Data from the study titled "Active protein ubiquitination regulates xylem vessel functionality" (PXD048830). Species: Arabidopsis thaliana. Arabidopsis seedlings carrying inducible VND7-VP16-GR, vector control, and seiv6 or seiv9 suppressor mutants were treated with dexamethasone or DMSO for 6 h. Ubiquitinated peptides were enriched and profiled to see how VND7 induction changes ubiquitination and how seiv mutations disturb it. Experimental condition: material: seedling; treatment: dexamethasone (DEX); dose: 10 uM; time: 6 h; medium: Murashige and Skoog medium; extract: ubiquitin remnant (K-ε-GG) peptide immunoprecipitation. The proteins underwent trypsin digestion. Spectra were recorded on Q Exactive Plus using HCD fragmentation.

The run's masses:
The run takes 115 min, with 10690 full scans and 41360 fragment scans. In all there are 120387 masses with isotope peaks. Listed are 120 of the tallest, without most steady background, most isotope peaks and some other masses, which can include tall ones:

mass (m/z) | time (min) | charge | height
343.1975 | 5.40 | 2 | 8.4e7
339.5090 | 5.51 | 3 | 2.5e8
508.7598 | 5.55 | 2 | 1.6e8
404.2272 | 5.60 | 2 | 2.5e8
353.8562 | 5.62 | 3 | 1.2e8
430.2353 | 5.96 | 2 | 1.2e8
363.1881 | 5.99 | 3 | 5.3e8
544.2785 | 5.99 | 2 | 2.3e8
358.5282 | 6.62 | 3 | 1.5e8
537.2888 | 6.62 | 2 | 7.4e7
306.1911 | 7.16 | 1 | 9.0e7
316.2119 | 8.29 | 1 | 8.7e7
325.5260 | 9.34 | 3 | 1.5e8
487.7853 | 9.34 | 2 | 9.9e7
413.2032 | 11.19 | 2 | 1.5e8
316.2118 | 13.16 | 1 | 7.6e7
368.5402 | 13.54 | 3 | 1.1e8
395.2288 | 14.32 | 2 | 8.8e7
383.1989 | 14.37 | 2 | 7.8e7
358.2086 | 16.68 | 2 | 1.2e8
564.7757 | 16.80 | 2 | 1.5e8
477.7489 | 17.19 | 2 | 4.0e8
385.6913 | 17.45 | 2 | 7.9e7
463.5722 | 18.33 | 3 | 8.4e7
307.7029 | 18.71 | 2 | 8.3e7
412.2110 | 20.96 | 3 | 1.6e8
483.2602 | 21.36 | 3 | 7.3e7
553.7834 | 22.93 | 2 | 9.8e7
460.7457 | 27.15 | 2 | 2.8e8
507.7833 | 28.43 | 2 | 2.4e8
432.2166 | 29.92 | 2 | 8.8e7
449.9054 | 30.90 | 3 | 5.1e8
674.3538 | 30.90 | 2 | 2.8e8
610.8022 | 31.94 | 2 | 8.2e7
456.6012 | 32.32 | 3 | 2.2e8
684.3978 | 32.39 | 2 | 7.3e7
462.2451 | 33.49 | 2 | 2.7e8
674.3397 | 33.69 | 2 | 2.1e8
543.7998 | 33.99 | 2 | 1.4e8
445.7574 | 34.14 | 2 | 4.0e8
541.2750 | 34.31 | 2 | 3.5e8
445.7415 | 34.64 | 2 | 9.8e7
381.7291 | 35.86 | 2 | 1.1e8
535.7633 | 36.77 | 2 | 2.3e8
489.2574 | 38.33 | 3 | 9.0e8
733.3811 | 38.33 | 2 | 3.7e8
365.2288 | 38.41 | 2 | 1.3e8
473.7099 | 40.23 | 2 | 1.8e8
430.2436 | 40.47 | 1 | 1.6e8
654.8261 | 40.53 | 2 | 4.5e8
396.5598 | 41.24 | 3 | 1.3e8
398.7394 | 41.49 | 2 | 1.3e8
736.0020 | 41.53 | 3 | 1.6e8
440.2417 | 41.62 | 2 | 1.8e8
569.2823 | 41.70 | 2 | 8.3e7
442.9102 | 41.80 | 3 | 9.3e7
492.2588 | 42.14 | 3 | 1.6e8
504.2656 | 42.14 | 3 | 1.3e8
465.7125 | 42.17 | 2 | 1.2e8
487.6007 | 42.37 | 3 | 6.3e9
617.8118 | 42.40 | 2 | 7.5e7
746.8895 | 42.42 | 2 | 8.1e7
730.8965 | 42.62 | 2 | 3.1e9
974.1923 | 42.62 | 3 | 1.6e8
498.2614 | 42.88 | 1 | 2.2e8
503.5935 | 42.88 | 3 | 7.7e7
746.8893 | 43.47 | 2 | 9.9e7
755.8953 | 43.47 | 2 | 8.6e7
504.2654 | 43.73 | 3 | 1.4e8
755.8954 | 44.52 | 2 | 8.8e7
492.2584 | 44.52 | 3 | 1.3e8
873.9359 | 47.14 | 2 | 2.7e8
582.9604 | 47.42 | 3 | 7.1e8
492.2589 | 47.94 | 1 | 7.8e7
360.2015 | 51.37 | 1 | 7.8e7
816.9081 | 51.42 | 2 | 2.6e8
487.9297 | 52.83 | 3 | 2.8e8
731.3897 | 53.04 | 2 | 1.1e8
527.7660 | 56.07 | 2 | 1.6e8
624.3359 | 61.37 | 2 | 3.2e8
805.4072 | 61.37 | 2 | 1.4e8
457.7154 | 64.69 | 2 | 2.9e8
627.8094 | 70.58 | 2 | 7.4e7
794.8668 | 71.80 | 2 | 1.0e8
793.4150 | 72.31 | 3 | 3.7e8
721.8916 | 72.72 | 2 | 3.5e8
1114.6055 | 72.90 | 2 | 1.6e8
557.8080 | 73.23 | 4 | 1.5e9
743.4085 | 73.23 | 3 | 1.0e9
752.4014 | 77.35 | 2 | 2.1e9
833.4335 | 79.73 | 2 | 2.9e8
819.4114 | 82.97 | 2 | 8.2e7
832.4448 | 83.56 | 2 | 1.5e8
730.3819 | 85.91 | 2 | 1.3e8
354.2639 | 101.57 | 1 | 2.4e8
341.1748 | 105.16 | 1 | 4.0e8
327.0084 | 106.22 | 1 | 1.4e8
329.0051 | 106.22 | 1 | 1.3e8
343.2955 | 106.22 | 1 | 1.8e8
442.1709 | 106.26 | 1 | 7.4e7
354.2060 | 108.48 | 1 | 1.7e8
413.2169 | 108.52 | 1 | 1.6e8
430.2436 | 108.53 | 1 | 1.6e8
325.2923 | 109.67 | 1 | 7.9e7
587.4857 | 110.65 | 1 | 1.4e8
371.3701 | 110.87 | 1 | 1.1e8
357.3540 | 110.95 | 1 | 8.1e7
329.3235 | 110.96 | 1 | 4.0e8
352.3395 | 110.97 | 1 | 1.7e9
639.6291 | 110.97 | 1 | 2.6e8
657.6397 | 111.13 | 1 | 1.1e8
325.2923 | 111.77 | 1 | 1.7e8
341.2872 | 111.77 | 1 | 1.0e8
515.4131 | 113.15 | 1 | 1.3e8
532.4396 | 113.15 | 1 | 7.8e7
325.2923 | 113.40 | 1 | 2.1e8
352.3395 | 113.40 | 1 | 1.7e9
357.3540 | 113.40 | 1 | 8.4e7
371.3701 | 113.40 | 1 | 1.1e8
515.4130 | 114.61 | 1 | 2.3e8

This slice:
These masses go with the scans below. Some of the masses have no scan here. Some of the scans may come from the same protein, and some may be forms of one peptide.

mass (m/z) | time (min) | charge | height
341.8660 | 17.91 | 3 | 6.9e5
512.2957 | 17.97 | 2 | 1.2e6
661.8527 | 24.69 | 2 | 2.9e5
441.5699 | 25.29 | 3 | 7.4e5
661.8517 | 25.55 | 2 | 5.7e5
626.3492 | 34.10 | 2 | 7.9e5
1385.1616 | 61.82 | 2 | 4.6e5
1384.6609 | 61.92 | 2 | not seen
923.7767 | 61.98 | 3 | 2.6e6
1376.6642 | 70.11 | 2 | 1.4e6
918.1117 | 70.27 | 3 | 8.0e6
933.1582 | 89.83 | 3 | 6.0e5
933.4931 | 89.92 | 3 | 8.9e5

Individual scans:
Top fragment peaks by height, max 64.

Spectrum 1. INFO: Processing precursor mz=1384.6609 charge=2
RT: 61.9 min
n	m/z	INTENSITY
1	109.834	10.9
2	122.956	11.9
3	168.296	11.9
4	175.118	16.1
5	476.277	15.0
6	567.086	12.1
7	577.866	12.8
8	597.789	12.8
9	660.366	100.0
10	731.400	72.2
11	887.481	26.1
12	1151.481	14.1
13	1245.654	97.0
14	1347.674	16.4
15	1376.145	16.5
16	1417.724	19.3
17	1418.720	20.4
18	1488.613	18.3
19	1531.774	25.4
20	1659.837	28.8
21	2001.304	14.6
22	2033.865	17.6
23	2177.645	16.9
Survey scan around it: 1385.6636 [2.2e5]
Top hit: (+42.01)-SSTK(+114.04)DM(+15.99)STVQNATPFNGVAPSTTVR [0.90]
What each peak is:
175.118 → y1 +R
476.277 → y4 +TTV
660.366 → y6 +PS
731.400 → y7 +A
887.481 → y9 +GV
1245.654 → y12 +PFN
1417.724 → y14 +AT
1531.774 → y15 +N
1659.837 → y16 +Q
1376.145 → p-NH3++
1418.720 → y14 M+1

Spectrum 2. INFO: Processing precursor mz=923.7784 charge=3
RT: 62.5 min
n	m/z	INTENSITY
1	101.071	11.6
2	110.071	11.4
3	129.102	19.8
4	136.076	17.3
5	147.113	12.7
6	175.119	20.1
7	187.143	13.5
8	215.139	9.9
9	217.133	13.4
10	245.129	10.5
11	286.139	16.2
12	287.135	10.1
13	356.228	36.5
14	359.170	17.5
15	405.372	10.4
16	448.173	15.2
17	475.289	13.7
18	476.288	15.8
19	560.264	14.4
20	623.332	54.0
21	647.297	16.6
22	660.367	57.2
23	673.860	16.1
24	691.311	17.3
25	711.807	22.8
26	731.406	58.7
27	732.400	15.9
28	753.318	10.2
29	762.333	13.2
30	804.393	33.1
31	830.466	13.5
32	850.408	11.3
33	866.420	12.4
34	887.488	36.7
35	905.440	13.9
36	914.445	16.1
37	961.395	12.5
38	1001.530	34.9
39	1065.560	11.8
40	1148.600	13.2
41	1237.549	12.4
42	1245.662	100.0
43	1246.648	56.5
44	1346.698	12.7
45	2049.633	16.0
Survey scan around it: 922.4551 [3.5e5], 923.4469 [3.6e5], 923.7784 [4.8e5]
Against scan 1, this peptide measures about 1.01 Da heavier. Shared peaks include scan 1's y1, y4, y6, y7, y9 and y12.
Top hit: (+42.01)-MSSTKDMSTVQNATPFNGVAPSTTVR [0.90]
What each peak is:
175.119 → y1 +R
476.288 → y4 +TTV
660.367 → y6 +PS
731.406 → y7 +A
830.466 → y8 +V
887.488 → y9 +G
1001.530 → y10 +N
1148.600 → y11 +F
1245.662 → y12 +P
623.332 → y12++
1346.698 → y13 +T
673.860 → y13++
217.133 → PF-CO internal
245.129 → PF internal
286.139 → PST internal
287.135 → NAT internal
359.170 → PFN internal
101.071 → immonium Q

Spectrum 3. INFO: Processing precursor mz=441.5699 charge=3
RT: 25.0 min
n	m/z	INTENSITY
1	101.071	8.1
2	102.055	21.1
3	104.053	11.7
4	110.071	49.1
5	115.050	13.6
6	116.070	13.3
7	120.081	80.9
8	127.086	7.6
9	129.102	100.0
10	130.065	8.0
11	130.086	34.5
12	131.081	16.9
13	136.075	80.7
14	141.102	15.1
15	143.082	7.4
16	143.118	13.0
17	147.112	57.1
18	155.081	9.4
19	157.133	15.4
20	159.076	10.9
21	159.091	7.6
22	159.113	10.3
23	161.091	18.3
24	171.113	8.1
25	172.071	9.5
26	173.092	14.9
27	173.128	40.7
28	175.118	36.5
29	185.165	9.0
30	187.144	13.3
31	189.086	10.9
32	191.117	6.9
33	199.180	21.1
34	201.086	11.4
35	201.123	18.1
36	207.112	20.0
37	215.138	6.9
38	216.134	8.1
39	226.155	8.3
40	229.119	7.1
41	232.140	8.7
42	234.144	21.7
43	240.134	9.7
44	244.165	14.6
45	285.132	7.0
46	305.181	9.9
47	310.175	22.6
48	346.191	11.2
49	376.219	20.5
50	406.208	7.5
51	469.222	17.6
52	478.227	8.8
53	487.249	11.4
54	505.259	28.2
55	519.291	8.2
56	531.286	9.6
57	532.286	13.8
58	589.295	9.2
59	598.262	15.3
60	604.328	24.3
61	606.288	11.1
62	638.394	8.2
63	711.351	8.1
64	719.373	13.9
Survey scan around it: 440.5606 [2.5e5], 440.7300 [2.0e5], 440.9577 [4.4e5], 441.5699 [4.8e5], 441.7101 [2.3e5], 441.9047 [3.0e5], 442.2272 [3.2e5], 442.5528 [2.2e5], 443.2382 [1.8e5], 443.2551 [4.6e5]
Top hit: AEK(+114.04)YIVEAASK [0.99]
What each peak is:
147.112 → y1 +K
234.144 → y2 +S
305.181 → y3 +A
376.219 → y4 +A
505.259 → y5 +E
604.328 → y6 +V
201.086 → b2 +AE
606.288 → b4 +K(+114.04)Y
719.373 → b5 +I
129.102 → y1-H2O
130.086 → y1-NH3
216.134 → y2-H2O
487.249 → y5-H2O
173.092 → a2
519.291 → K(+114.04)YI internal
102.055 → immonium E
136.075 → immonium Y

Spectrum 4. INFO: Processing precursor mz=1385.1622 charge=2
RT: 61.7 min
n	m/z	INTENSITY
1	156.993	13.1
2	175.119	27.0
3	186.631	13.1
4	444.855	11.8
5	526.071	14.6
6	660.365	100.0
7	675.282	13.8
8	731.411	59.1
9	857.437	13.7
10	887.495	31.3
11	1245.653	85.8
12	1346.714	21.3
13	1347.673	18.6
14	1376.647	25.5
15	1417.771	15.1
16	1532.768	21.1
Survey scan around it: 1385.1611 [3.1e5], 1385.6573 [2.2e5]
The same neutral mass as scan 2, in a different charge state. Recurring here: that scan's y1, y6, y7, y9, y12 and y13.
Top hit: (+42.01)-MSSTKDMSTVQNATPFNGVAPSTTVR [0.90]
What each peak is:
175.119 → y1 +R
660.365 → y6
731.411 → y7 +A
887.495 → y9 +GV
1245.653 → y12 +PFN
1346.714 → y13 +T
1417.771 → y14 +A
1376.647 → p-NH3++

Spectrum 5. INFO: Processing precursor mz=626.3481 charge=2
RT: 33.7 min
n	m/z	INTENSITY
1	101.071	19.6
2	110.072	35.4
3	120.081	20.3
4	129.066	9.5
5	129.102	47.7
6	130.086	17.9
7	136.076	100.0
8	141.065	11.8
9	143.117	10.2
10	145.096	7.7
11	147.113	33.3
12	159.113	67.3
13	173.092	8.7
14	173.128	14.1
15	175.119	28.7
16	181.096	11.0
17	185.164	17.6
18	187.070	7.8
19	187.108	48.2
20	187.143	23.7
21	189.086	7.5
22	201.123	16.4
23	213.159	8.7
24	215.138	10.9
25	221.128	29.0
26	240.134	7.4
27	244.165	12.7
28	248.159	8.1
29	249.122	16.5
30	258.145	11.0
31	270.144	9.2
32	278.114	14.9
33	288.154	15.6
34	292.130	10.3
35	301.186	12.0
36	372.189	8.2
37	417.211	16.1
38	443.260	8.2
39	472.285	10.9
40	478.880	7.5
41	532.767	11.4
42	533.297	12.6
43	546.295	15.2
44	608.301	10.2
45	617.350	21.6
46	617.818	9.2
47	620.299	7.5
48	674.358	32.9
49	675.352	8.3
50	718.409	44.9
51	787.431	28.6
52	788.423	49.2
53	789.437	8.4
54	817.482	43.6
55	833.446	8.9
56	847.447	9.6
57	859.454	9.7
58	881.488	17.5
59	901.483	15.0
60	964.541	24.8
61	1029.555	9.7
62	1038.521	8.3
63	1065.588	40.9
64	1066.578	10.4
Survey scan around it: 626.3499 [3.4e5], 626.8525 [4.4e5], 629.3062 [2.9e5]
Top hit: SVTFVTK(+114.04)VEK [0.90]
What each peak is:
147.113 → y1 +K
617.350 → y4 +K(+114.04)VE
718.409 → y5 +T
817.482 → y6 +V
964.541 → y7 +F
1065.588 → y8 +T
533.297 → y8++
187.108 → b2 +SV
288.154 → b3 +T
129.102 → y1-H2O
130.086 → y1-NH3
258.145 → y2-H2O
270.144 → b3-H2O
417.211 → b4-H2O
859.454 → b7-H2O
159.113 → a2
443.260 → VTK(+114.04) internal
120.081 → immonium F

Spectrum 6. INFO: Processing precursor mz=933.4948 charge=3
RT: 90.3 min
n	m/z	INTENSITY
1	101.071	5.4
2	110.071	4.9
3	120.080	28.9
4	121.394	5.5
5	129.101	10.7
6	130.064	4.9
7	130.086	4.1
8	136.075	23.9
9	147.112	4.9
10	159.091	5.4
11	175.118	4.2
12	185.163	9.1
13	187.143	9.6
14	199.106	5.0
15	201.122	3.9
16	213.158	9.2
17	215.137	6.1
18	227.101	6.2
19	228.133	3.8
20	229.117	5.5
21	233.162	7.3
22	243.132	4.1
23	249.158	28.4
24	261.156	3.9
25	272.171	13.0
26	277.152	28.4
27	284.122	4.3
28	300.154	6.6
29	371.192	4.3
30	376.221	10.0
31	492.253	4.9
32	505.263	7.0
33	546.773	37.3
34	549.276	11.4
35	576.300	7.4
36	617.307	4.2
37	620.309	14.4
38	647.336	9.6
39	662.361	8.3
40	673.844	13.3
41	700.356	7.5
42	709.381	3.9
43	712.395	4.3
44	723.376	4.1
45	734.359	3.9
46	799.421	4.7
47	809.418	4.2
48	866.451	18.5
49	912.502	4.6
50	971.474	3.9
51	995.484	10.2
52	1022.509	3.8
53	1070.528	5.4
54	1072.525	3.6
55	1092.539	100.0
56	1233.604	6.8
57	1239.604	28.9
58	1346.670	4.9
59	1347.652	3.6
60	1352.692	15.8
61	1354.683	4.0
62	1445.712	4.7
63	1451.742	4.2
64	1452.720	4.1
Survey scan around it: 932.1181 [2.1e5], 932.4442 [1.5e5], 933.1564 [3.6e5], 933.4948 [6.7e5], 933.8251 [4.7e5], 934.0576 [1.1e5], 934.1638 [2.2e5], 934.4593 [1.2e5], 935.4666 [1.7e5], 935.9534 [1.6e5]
Top hit: YIVEAASK(+114.04)GAELVLFPEGFIGGYPR isolated at M+1 [0.99]
What each peak is:
175.118 → y1 +R
272.171 → y2 +P
492.253 → y4 +GY
549.276 → y5 +G
662.361 → y6 +I
809.418 → y7 +F
866.451 → y8 +G
995.484 → y9 +E
1092.539 → y10 +P
546.773 → y10++
1239.604 → y11 +F
620.309 → y11++
1352.692 → y12 +L
1451.742 → y13 +V
277.152 → b2 +YI
376.221 → b3 +V
505.263 → b4 +E
576.300 → b5 +A
647.336 → b6 +A
734.359 → b7 +S
1233.604 → b11
617.307 → b11++
1346.670 → b12 +L
673.844 → b12++
723.376 → b13++ +V
249.158 → a2
185.163 → IV-CO internal
199.106 → PE-CO internal
201.122 → VE-CO internal
213.158 → IV internal
215.137 → EL-CO internal
227.101 → PE internal
228.133 → IGG internal
229.117 → VE internal
233.162 → LF-CO internal
243.132 → EL internal
261.156 → LF internal
284.122 → PEG internal
300.154 → VEA internal
371.192 → VEAA internal
120.080 → immonium F
136.075 → immonium Y

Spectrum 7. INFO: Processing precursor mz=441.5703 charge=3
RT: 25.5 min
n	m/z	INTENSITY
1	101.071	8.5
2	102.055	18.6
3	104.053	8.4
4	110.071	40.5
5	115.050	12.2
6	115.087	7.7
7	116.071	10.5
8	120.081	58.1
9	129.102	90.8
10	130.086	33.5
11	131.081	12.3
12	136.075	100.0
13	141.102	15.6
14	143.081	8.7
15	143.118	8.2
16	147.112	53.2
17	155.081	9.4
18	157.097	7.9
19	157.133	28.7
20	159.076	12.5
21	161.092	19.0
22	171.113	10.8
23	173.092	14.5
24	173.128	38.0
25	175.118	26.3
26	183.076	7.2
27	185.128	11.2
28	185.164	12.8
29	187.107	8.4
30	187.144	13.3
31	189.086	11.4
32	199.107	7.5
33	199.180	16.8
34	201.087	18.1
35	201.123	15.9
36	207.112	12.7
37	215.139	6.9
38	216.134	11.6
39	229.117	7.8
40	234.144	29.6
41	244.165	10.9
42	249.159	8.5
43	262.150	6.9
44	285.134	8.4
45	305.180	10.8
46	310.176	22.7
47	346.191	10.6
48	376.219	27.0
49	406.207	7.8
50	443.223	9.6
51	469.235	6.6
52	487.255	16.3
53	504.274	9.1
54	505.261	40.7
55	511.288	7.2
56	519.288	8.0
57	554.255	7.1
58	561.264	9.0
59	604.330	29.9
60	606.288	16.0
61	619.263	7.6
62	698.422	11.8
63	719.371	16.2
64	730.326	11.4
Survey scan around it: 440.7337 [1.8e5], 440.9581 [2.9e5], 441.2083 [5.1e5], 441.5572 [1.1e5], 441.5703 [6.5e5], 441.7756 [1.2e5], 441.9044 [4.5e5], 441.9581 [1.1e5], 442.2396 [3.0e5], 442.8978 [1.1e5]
Same precursor as scan 3. Recurring here: scan 3's b4, b5, y1, y2, y3, y4, y5 and y6.
Top hit: AEK(+114.04)YIVEAASK [0.99]
What each peak is:
147.112 → y1 +K
234.144 → y2 +S
305.180 → y3 +A
376.219 → y4 +A
505.261 → y5 +E
604.330 → y6 +V
201.087 → b2 +AE
443.223 → b3 +K(+114.04)
606.288 → b4 +Y
719.371 → b5 +I
129.102 → y1-H2O
130.086 → y1-NH3
216.134 → y2-H2O
487.255 → y5-H2O
183.076 → b2-H2O
173.092 → a2
102.055 → immonium E
136.075 → immonium Y

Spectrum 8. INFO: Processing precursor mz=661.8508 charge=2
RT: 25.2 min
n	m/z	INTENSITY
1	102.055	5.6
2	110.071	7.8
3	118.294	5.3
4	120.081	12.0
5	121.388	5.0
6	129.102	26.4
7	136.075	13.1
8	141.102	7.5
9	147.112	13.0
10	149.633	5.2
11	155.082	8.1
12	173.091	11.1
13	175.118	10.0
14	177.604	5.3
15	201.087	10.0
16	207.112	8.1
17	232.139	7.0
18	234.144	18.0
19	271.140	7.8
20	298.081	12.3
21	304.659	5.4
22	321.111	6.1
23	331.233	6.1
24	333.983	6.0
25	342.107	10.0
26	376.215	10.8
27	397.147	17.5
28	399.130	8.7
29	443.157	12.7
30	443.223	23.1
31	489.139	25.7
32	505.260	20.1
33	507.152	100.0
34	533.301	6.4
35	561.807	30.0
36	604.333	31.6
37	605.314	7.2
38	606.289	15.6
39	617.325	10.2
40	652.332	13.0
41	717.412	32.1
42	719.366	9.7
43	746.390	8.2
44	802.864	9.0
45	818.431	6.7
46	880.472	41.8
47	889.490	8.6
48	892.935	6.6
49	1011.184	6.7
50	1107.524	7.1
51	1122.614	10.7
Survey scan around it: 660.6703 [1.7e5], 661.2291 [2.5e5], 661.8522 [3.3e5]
The same neutral mass as scan 3, in a different charge state and at about the same time. The peaks in common include that scan's b2, b4, b5, y1, y2, y4, y5 and y6.
Top hit: AEK(+114.04)YIVEAASK [0.99]
What each peak is:
147.112 → y1 +K
234.144 → y2 +S
376.215 → y4 +AA
505.260 → y5 +E
604.333 → y6 +V
717.412 → y7 +I
880.472 → y8 +Y
1122.614 → y9 +K(+114.04)
561.807 → y9++
201.087 → b2 +AE
443.223 → b3 +K(+114.04)
606.289 → b4 +Y
719.366 → b5 +I
818.431 → b6 +V
129.102 → y1-H2O
617.325 → y10-H2O++
173.091 → a2
102.055 → immonium E
136.075 → immonium Y

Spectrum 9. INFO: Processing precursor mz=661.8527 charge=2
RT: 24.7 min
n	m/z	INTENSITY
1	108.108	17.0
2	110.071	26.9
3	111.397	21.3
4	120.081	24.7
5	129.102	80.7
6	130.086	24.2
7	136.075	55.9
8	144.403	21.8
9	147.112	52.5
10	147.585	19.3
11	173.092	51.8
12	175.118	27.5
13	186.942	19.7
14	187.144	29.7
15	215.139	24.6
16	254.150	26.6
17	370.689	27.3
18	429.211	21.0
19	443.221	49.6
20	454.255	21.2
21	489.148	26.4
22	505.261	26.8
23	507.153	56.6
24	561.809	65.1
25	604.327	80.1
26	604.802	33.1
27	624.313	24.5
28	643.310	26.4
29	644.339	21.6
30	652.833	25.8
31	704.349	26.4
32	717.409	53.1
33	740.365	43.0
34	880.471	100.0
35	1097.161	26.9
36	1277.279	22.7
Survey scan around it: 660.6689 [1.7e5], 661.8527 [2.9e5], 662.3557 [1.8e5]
Same neutral mass as scan 7, in a different charge state. Recurring here: that scan's b3, y1, y5 and y6.
Top hit: AEK(+114.04)YIVEAASK [0.99]
What each peak is:
147.112 → y1 +K
505.261 → y5
604.327 → y6 +V
717.409 → y7 +I
880.471 → y8 +Y
561.809 → y9++ +K(+114.04)
443.221 → b3 +AEK(+114.04)
129.102 → y1-H2O
130.086 → y1-NH3
173.092 → a2
136.075 → immonium Y

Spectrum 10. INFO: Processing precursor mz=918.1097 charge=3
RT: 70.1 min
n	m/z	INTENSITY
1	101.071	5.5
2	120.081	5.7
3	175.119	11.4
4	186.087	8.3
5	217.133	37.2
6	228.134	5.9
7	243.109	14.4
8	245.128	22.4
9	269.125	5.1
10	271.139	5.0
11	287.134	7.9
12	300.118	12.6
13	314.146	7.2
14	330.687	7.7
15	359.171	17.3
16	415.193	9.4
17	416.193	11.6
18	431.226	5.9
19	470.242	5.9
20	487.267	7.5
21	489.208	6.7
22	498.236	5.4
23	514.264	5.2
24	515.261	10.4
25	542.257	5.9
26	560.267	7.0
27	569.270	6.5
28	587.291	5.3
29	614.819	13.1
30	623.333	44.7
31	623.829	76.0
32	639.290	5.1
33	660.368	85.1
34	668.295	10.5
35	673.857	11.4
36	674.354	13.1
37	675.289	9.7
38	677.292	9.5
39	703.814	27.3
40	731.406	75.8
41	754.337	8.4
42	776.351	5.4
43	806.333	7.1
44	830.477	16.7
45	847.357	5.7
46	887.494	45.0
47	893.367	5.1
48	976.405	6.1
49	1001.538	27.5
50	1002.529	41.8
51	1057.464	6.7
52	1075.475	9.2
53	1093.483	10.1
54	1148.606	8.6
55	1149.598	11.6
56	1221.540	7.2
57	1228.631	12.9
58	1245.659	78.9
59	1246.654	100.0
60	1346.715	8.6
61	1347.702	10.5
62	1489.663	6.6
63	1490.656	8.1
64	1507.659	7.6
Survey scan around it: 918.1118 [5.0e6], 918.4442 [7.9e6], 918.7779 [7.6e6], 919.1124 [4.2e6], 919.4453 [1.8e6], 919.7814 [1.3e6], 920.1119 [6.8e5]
Relative to scan 1, this peptide measures about 16.00 Da lighter. The peaks in common include that scan's y1, y6, y7, y9 and y12.
Top hit: (+42.01)-SSTK(+114.04)DMSTVQNATPFNGVAPSTTVR [0.99]
What each peak is:
175.119 → y1 +R
660.368 → y6
330.687 → y6++
731.406 → y7 +A
830.477 → y8 +V
887.494 → y9 +G
1001.538 → y10 +N
1148.606 → y11 +F
1245.659 → y12 +P
623.333 → y12++
1346.715 → y13 +T
673.857 → y13++
560.267 → b4
675.289 → b5 +D
806.333 → b6 +M
893.367 → b7 +S
1093.483 → b9 +TV
1221.540 → b10 +Q
668.295 → b11++ +N
703.814 → b12++ +A
1507.659 → b13 +T
754.337 → b13++
1228.631 → y12-NH3
614.819 → y12-NH3++
300.118 → b3-H2O
542.257 → b4-H2O
976.405 → b8-H2O
1075.475 → b9-H2O
1489.663 → b13-H2O
186.087 → NA internal
217.133 → PF-CO internal
228.134 → VQ internal
243.109 → QN internal
245.128 → PF internal
269.125 → NAT-H2O internal
271.139 → NGV internal
287.134 → NAT internal
314.146 → QNA internal
359.171 → PFN internal
415.193 → QNAT internal
416.193 → PFNG internal
431.226 → STK(+114.04) internal
515.261 → PFNGV internal
101.071 → immonium Q
120.081 → immonium F
674.354 → y13++ M+1
1246.654 → y12 M+1
1490.656 → b13-H2O M+1

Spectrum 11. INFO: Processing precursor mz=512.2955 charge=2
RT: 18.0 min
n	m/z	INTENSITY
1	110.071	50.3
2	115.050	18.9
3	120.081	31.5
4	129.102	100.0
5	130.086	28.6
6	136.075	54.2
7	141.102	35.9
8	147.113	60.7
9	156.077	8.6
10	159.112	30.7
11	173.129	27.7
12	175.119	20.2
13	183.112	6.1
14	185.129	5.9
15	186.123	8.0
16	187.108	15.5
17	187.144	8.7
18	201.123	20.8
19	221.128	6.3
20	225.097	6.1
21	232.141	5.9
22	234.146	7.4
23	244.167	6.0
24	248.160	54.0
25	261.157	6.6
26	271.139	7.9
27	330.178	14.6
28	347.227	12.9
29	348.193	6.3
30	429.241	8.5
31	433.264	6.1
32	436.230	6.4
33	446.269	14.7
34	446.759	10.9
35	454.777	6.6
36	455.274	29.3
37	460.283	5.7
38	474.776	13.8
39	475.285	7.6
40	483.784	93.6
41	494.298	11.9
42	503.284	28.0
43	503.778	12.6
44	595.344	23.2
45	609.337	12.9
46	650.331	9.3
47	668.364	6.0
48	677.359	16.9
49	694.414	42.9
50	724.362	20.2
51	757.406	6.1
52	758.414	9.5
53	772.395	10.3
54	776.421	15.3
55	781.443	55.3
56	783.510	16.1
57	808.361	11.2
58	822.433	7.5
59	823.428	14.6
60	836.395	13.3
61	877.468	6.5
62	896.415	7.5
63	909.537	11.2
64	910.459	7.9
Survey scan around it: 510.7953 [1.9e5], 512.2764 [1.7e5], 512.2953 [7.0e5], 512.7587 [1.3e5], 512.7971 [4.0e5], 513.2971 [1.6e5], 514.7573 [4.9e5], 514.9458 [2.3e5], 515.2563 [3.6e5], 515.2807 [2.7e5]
Top hit: K(+114.04)SVTFVTK [0.99]
What each peak is:
147.113 → y1 +K
248.160 → y2 +T
347.227 → y3 +V
494.298 → y4 +F
595.344 → y5 +T
694.414 → y6 +V
781.443 → y7 +S
330.178 → b2 +K(+114.04)S
429.241 → b3 +V
677.359 → b5 +TF
776.421 → b6 +V
877.468 → b7 +T
129.102 → y1-H2O
130.086 → y1-NH3
758.414 → b6-H2O
503.284 → p-H2O++
503.778 → p-NH3++
348.193 → VTF internal
120.081 → immonium F

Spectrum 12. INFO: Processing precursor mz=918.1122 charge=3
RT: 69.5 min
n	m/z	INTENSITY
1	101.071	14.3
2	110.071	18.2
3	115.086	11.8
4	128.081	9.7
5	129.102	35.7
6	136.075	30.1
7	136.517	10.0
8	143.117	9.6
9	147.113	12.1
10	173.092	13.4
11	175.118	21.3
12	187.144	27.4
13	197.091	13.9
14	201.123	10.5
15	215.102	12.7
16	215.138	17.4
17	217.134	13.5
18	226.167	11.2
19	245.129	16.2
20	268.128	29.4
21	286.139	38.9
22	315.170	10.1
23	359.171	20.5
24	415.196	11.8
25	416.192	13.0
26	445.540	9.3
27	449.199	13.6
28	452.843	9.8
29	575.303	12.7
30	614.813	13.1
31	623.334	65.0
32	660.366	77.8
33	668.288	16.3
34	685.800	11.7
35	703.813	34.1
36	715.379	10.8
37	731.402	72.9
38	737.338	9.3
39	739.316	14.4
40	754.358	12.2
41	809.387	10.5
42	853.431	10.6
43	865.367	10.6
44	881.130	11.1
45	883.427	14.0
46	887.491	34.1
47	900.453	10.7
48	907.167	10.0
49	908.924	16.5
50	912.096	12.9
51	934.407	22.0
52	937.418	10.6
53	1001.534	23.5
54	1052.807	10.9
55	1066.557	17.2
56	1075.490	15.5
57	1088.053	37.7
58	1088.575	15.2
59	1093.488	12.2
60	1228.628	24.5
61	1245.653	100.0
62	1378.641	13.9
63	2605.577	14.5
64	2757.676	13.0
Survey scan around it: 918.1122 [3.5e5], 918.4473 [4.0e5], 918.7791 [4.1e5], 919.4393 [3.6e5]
The same precursor as scan 10. The peaks in common include scan 10's b12++, y1, y6, y7, y9, y10, y12 and y12++.
Top hit: (+42.01)-SSTK(+114.04)DMSTVQNATPFNGVAPSTTVR [0.90]
What each peak is:
175.118 → y1 +R
660.366 → y6
731.402 → y7 +A
887.491 → y9 +GV
1001.534 → y10 +N
1245.653 → y12 +PF
623.334 → y12++
1093.488 → b9
668.288 → b11++ +QN
703.813 → b12++ +A
1228.628 → y12-NH3
614.813 → y12-NH3++
173.092 → AT internal
201.123 → TV internal
217.134 → PF-CO internal
245.129 → PF internal
268.128 → PST-H2O internal
286.139 → PST internal
359.171 → PFN internal
416.192 → PFNG internal
101.071 → immonium Q

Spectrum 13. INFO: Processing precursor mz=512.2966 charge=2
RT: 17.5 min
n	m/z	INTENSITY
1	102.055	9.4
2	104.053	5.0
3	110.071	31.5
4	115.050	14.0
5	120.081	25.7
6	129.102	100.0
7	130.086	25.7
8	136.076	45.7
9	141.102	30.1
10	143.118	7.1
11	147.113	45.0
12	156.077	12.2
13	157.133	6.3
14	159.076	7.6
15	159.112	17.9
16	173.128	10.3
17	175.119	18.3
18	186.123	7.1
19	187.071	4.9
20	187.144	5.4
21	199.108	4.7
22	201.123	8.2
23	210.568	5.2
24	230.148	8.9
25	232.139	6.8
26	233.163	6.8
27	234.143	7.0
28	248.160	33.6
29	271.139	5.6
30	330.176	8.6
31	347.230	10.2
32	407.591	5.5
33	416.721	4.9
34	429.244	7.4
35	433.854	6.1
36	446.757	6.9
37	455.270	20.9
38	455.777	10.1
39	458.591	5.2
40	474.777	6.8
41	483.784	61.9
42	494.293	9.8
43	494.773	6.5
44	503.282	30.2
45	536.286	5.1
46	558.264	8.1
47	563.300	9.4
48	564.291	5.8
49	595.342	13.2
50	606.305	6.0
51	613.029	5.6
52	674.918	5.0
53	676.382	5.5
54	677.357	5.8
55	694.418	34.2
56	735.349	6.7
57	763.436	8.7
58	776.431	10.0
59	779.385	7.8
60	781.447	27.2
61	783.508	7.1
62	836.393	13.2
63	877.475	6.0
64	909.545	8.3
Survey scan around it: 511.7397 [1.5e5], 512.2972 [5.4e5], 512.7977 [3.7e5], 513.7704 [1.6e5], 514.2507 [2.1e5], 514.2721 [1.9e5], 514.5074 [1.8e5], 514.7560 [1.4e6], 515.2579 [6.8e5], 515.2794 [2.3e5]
Same precursor as scan 11. Shared peaks include scan 11's b7, y1, y2, y3, y4, y5, y6 and y7.
Top hit: K(+114.04)SVTFVTK [0.99]
What each peak is:
147.113 → y1 +K
248.160 → y2 +T
347.230 → y3 +V
494.293 → y4 +F
595.342 → y5 +T
694.418 → y6 +V
781.447 → y7 +S
330.176 → b2 +K(+114.04)S
429.244 → b3 +V
677.357 → b5 +TF
776.431 → b6 +V
877.475 → b7 +T
129.102 → y1-H2O
130.086 → y1-NH3
230.148 → y2-H2O
763.436 → y7-H2O
503.282 → p-H2O++
120.081 → immonium F

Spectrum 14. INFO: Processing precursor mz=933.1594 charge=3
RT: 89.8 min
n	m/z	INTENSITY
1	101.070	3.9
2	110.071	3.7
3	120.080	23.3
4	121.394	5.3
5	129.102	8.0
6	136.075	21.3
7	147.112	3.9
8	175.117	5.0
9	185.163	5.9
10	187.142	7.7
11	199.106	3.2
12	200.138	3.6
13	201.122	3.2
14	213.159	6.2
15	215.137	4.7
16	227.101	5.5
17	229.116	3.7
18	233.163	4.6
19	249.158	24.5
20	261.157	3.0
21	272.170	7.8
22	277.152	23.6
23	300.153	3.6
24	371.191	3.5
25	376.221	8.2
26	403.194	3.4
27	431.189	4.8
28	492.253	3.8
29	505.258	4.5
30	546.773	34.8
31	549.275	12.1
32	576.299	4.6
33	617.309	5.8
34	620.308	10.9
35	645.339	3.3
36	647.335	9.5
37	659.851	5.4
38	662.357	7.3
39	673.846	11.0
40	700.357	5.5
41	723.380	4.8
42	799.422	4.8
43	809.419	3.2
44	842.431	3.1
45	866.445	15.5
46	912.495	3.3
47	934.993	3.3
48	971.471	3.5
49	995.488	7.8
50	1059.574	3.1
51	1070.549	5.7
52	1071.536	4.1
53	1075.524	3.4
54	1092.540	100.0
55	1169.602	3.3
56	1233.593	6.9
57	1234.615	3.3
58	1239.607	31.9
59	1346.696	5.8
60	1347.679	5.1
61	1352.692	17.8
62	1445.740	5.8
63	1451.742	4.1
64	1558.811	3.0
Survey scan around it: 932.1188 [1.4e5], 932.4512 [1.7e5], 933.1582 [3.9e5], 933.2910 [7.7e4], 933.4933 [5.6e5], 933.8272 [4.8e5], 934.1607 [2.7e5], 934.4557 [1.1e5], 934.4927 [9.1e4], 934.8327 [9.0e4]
Top hit: YIVEAASK(+114.04)GAELVLFPEGFIGGYPR [0.99]
What each peak is:
175.117 → y1 +R
272.170 → y2 +P
492.253 → y4 +GY
549.275 → y5 +G
662.357 → y6 +I
809.419 → y7 +F
866.445 → y8 +G
995.488 → y9 +E
1092.540 → y10 +P
546.773 → y10++
1239.607 → y11 +F
620.308 → y11++
1352.692 → y12 +L
277.152 → b2 +YI
376.221 → b3 +V
505.258 → b4 +E
576.299 → b5 +A
647.335 → b6 +A
1233.593 → b11
617.309 → b11++
1346.696 → b12 +L
673.846 → b12++
1445.740 → b13 +V
723.380 → b13++
249.158 → a2
185.163 → IV-CO internal
199.106 → PE-CO internal
201.122 → VE-CO internal
213.159 → IV internal
227.101 → PE internal
229.116 → VE internal
233.163 → LF-CO internal
261.157 → LF internal
300.153 → VEA internal
371.191 → VEAA internal
431.189 → FPEG internal
120.080 → immonium F
136.075 → immonium Y

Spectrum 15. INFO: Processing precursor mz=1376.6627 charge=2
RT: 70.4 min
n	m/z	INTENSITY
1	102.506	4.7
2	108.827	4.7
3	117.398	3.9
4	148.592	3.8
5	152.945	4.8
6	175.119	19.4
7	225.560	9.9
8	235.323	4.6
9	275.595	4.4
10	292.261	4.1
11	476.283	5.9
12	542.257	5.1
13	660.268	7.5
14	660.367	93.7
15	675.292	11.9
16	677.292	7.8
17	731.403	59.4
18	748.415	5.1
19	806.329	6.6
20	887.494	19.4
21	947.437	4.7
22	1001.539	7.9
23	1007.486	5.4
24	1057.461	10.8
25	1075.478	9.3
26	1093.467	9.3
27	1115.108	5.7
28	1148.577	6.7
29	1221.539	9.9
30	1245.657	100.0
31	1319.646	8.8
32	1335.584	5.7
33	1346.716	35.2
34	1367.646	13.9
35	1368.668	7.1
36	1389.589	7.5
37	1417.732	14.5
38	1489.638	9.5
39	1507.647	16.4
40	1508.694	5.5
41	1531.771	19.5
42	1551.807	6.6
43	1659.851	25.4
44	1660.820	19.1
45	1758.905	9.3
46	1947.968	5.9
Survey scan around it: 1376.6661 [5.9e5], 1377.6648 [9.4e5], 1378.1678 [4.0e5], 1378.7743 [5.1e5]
Same neutral mass as scan 10, at another charge and at about the same time. The peaks in common include that scan's b13, y1, y6, y7, y9, y10, y12 and y13.
Top hit: (+42.01)-SSTK(+114.04)DMSTVQNATPFNGVAPSTTVR [0.99]
What each peak is:
175.119 → y1 +R
476.283 → y4 +TTV
660.367 → y6 +PS
731.403 → y7 +A
887.494 → y9 +GV
1001.539 → y10 +N
1245.657 → y12 +PF
1346.716 → y13 +T
1417.732 → y14 +A
1531.771 → y15 +N
1659.851 → y16 +Q
1758.905 → y17 +V
675.292 → b5
806.329 → b6 +M
1093.467 → b9 +STV
1221.539 → b10 +Q
1335.584 → b11 +N
1507.647 → b13 +AT
542.257 → b4-H2O
1075.478 → b9-H2O
1389.589 → b12-NH3
1489.638 → b13-H2O
1367.646 → p-H2O++

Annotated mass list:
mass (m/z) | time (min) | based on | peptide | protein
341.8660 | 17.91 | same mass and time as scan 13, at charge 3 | K(+114.04)SVTFVTK | NIT1
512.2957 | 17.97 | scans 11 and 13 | K(+114.04)SVTFVTK | NIT1
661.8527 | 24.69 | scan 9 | AEK(+114.04)YIVEAASK | NIT1
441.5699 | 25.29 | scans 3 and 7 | AEK(+114.04)YIVEAASK | NIT1
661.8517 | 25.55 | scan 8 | AEK(+114.04)YIVEAASK | NIT1
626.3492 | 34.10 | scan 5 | SVTFVTK(+114.04)VEK | NIT1
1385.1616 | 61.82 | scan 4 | (+42.01)-MSSTKDMSTVQNATPFNGVAPSTTVR | NIT1
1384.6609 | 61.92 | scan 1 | (+42.01)-SSTK(+114.04)DM(+15.99)STVQNATPFNGVAPSTTVR | NIT1
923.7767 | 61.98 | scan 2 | (+42.01)-MSSTKDMSTVQNATPFNGVAPSTTVR | NIT1
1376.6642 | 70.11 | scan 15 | (+42.01)-SSTK(+114.04)DMSTVQNATPFNGVAPSTTVR | NIT1
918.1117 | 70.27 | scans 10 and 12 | (+42.01)-SSTK(+114.04)DMSTVQNATPFNGVAPSTTVR | NIT1
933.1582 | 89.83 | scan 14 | YIVEAASK(+114.04)GAELVLFPEGFIGGYPR | NIT1
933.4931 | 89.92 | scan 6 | YIVEAASK(+114.04)GAELVLFPEGFIGGYPR isolated at M+1 | NIT1

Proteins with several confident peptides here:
- Scans 1, 2, 3, 4, 5, 6, 7, 8, 9, 10, 11, 12, 13, 14 and 15: 6 peptides of Nitrilase 1 (NIT1, P32961). These scans cover residues 1-26, 46-73 and 329-339 of its 346 residues.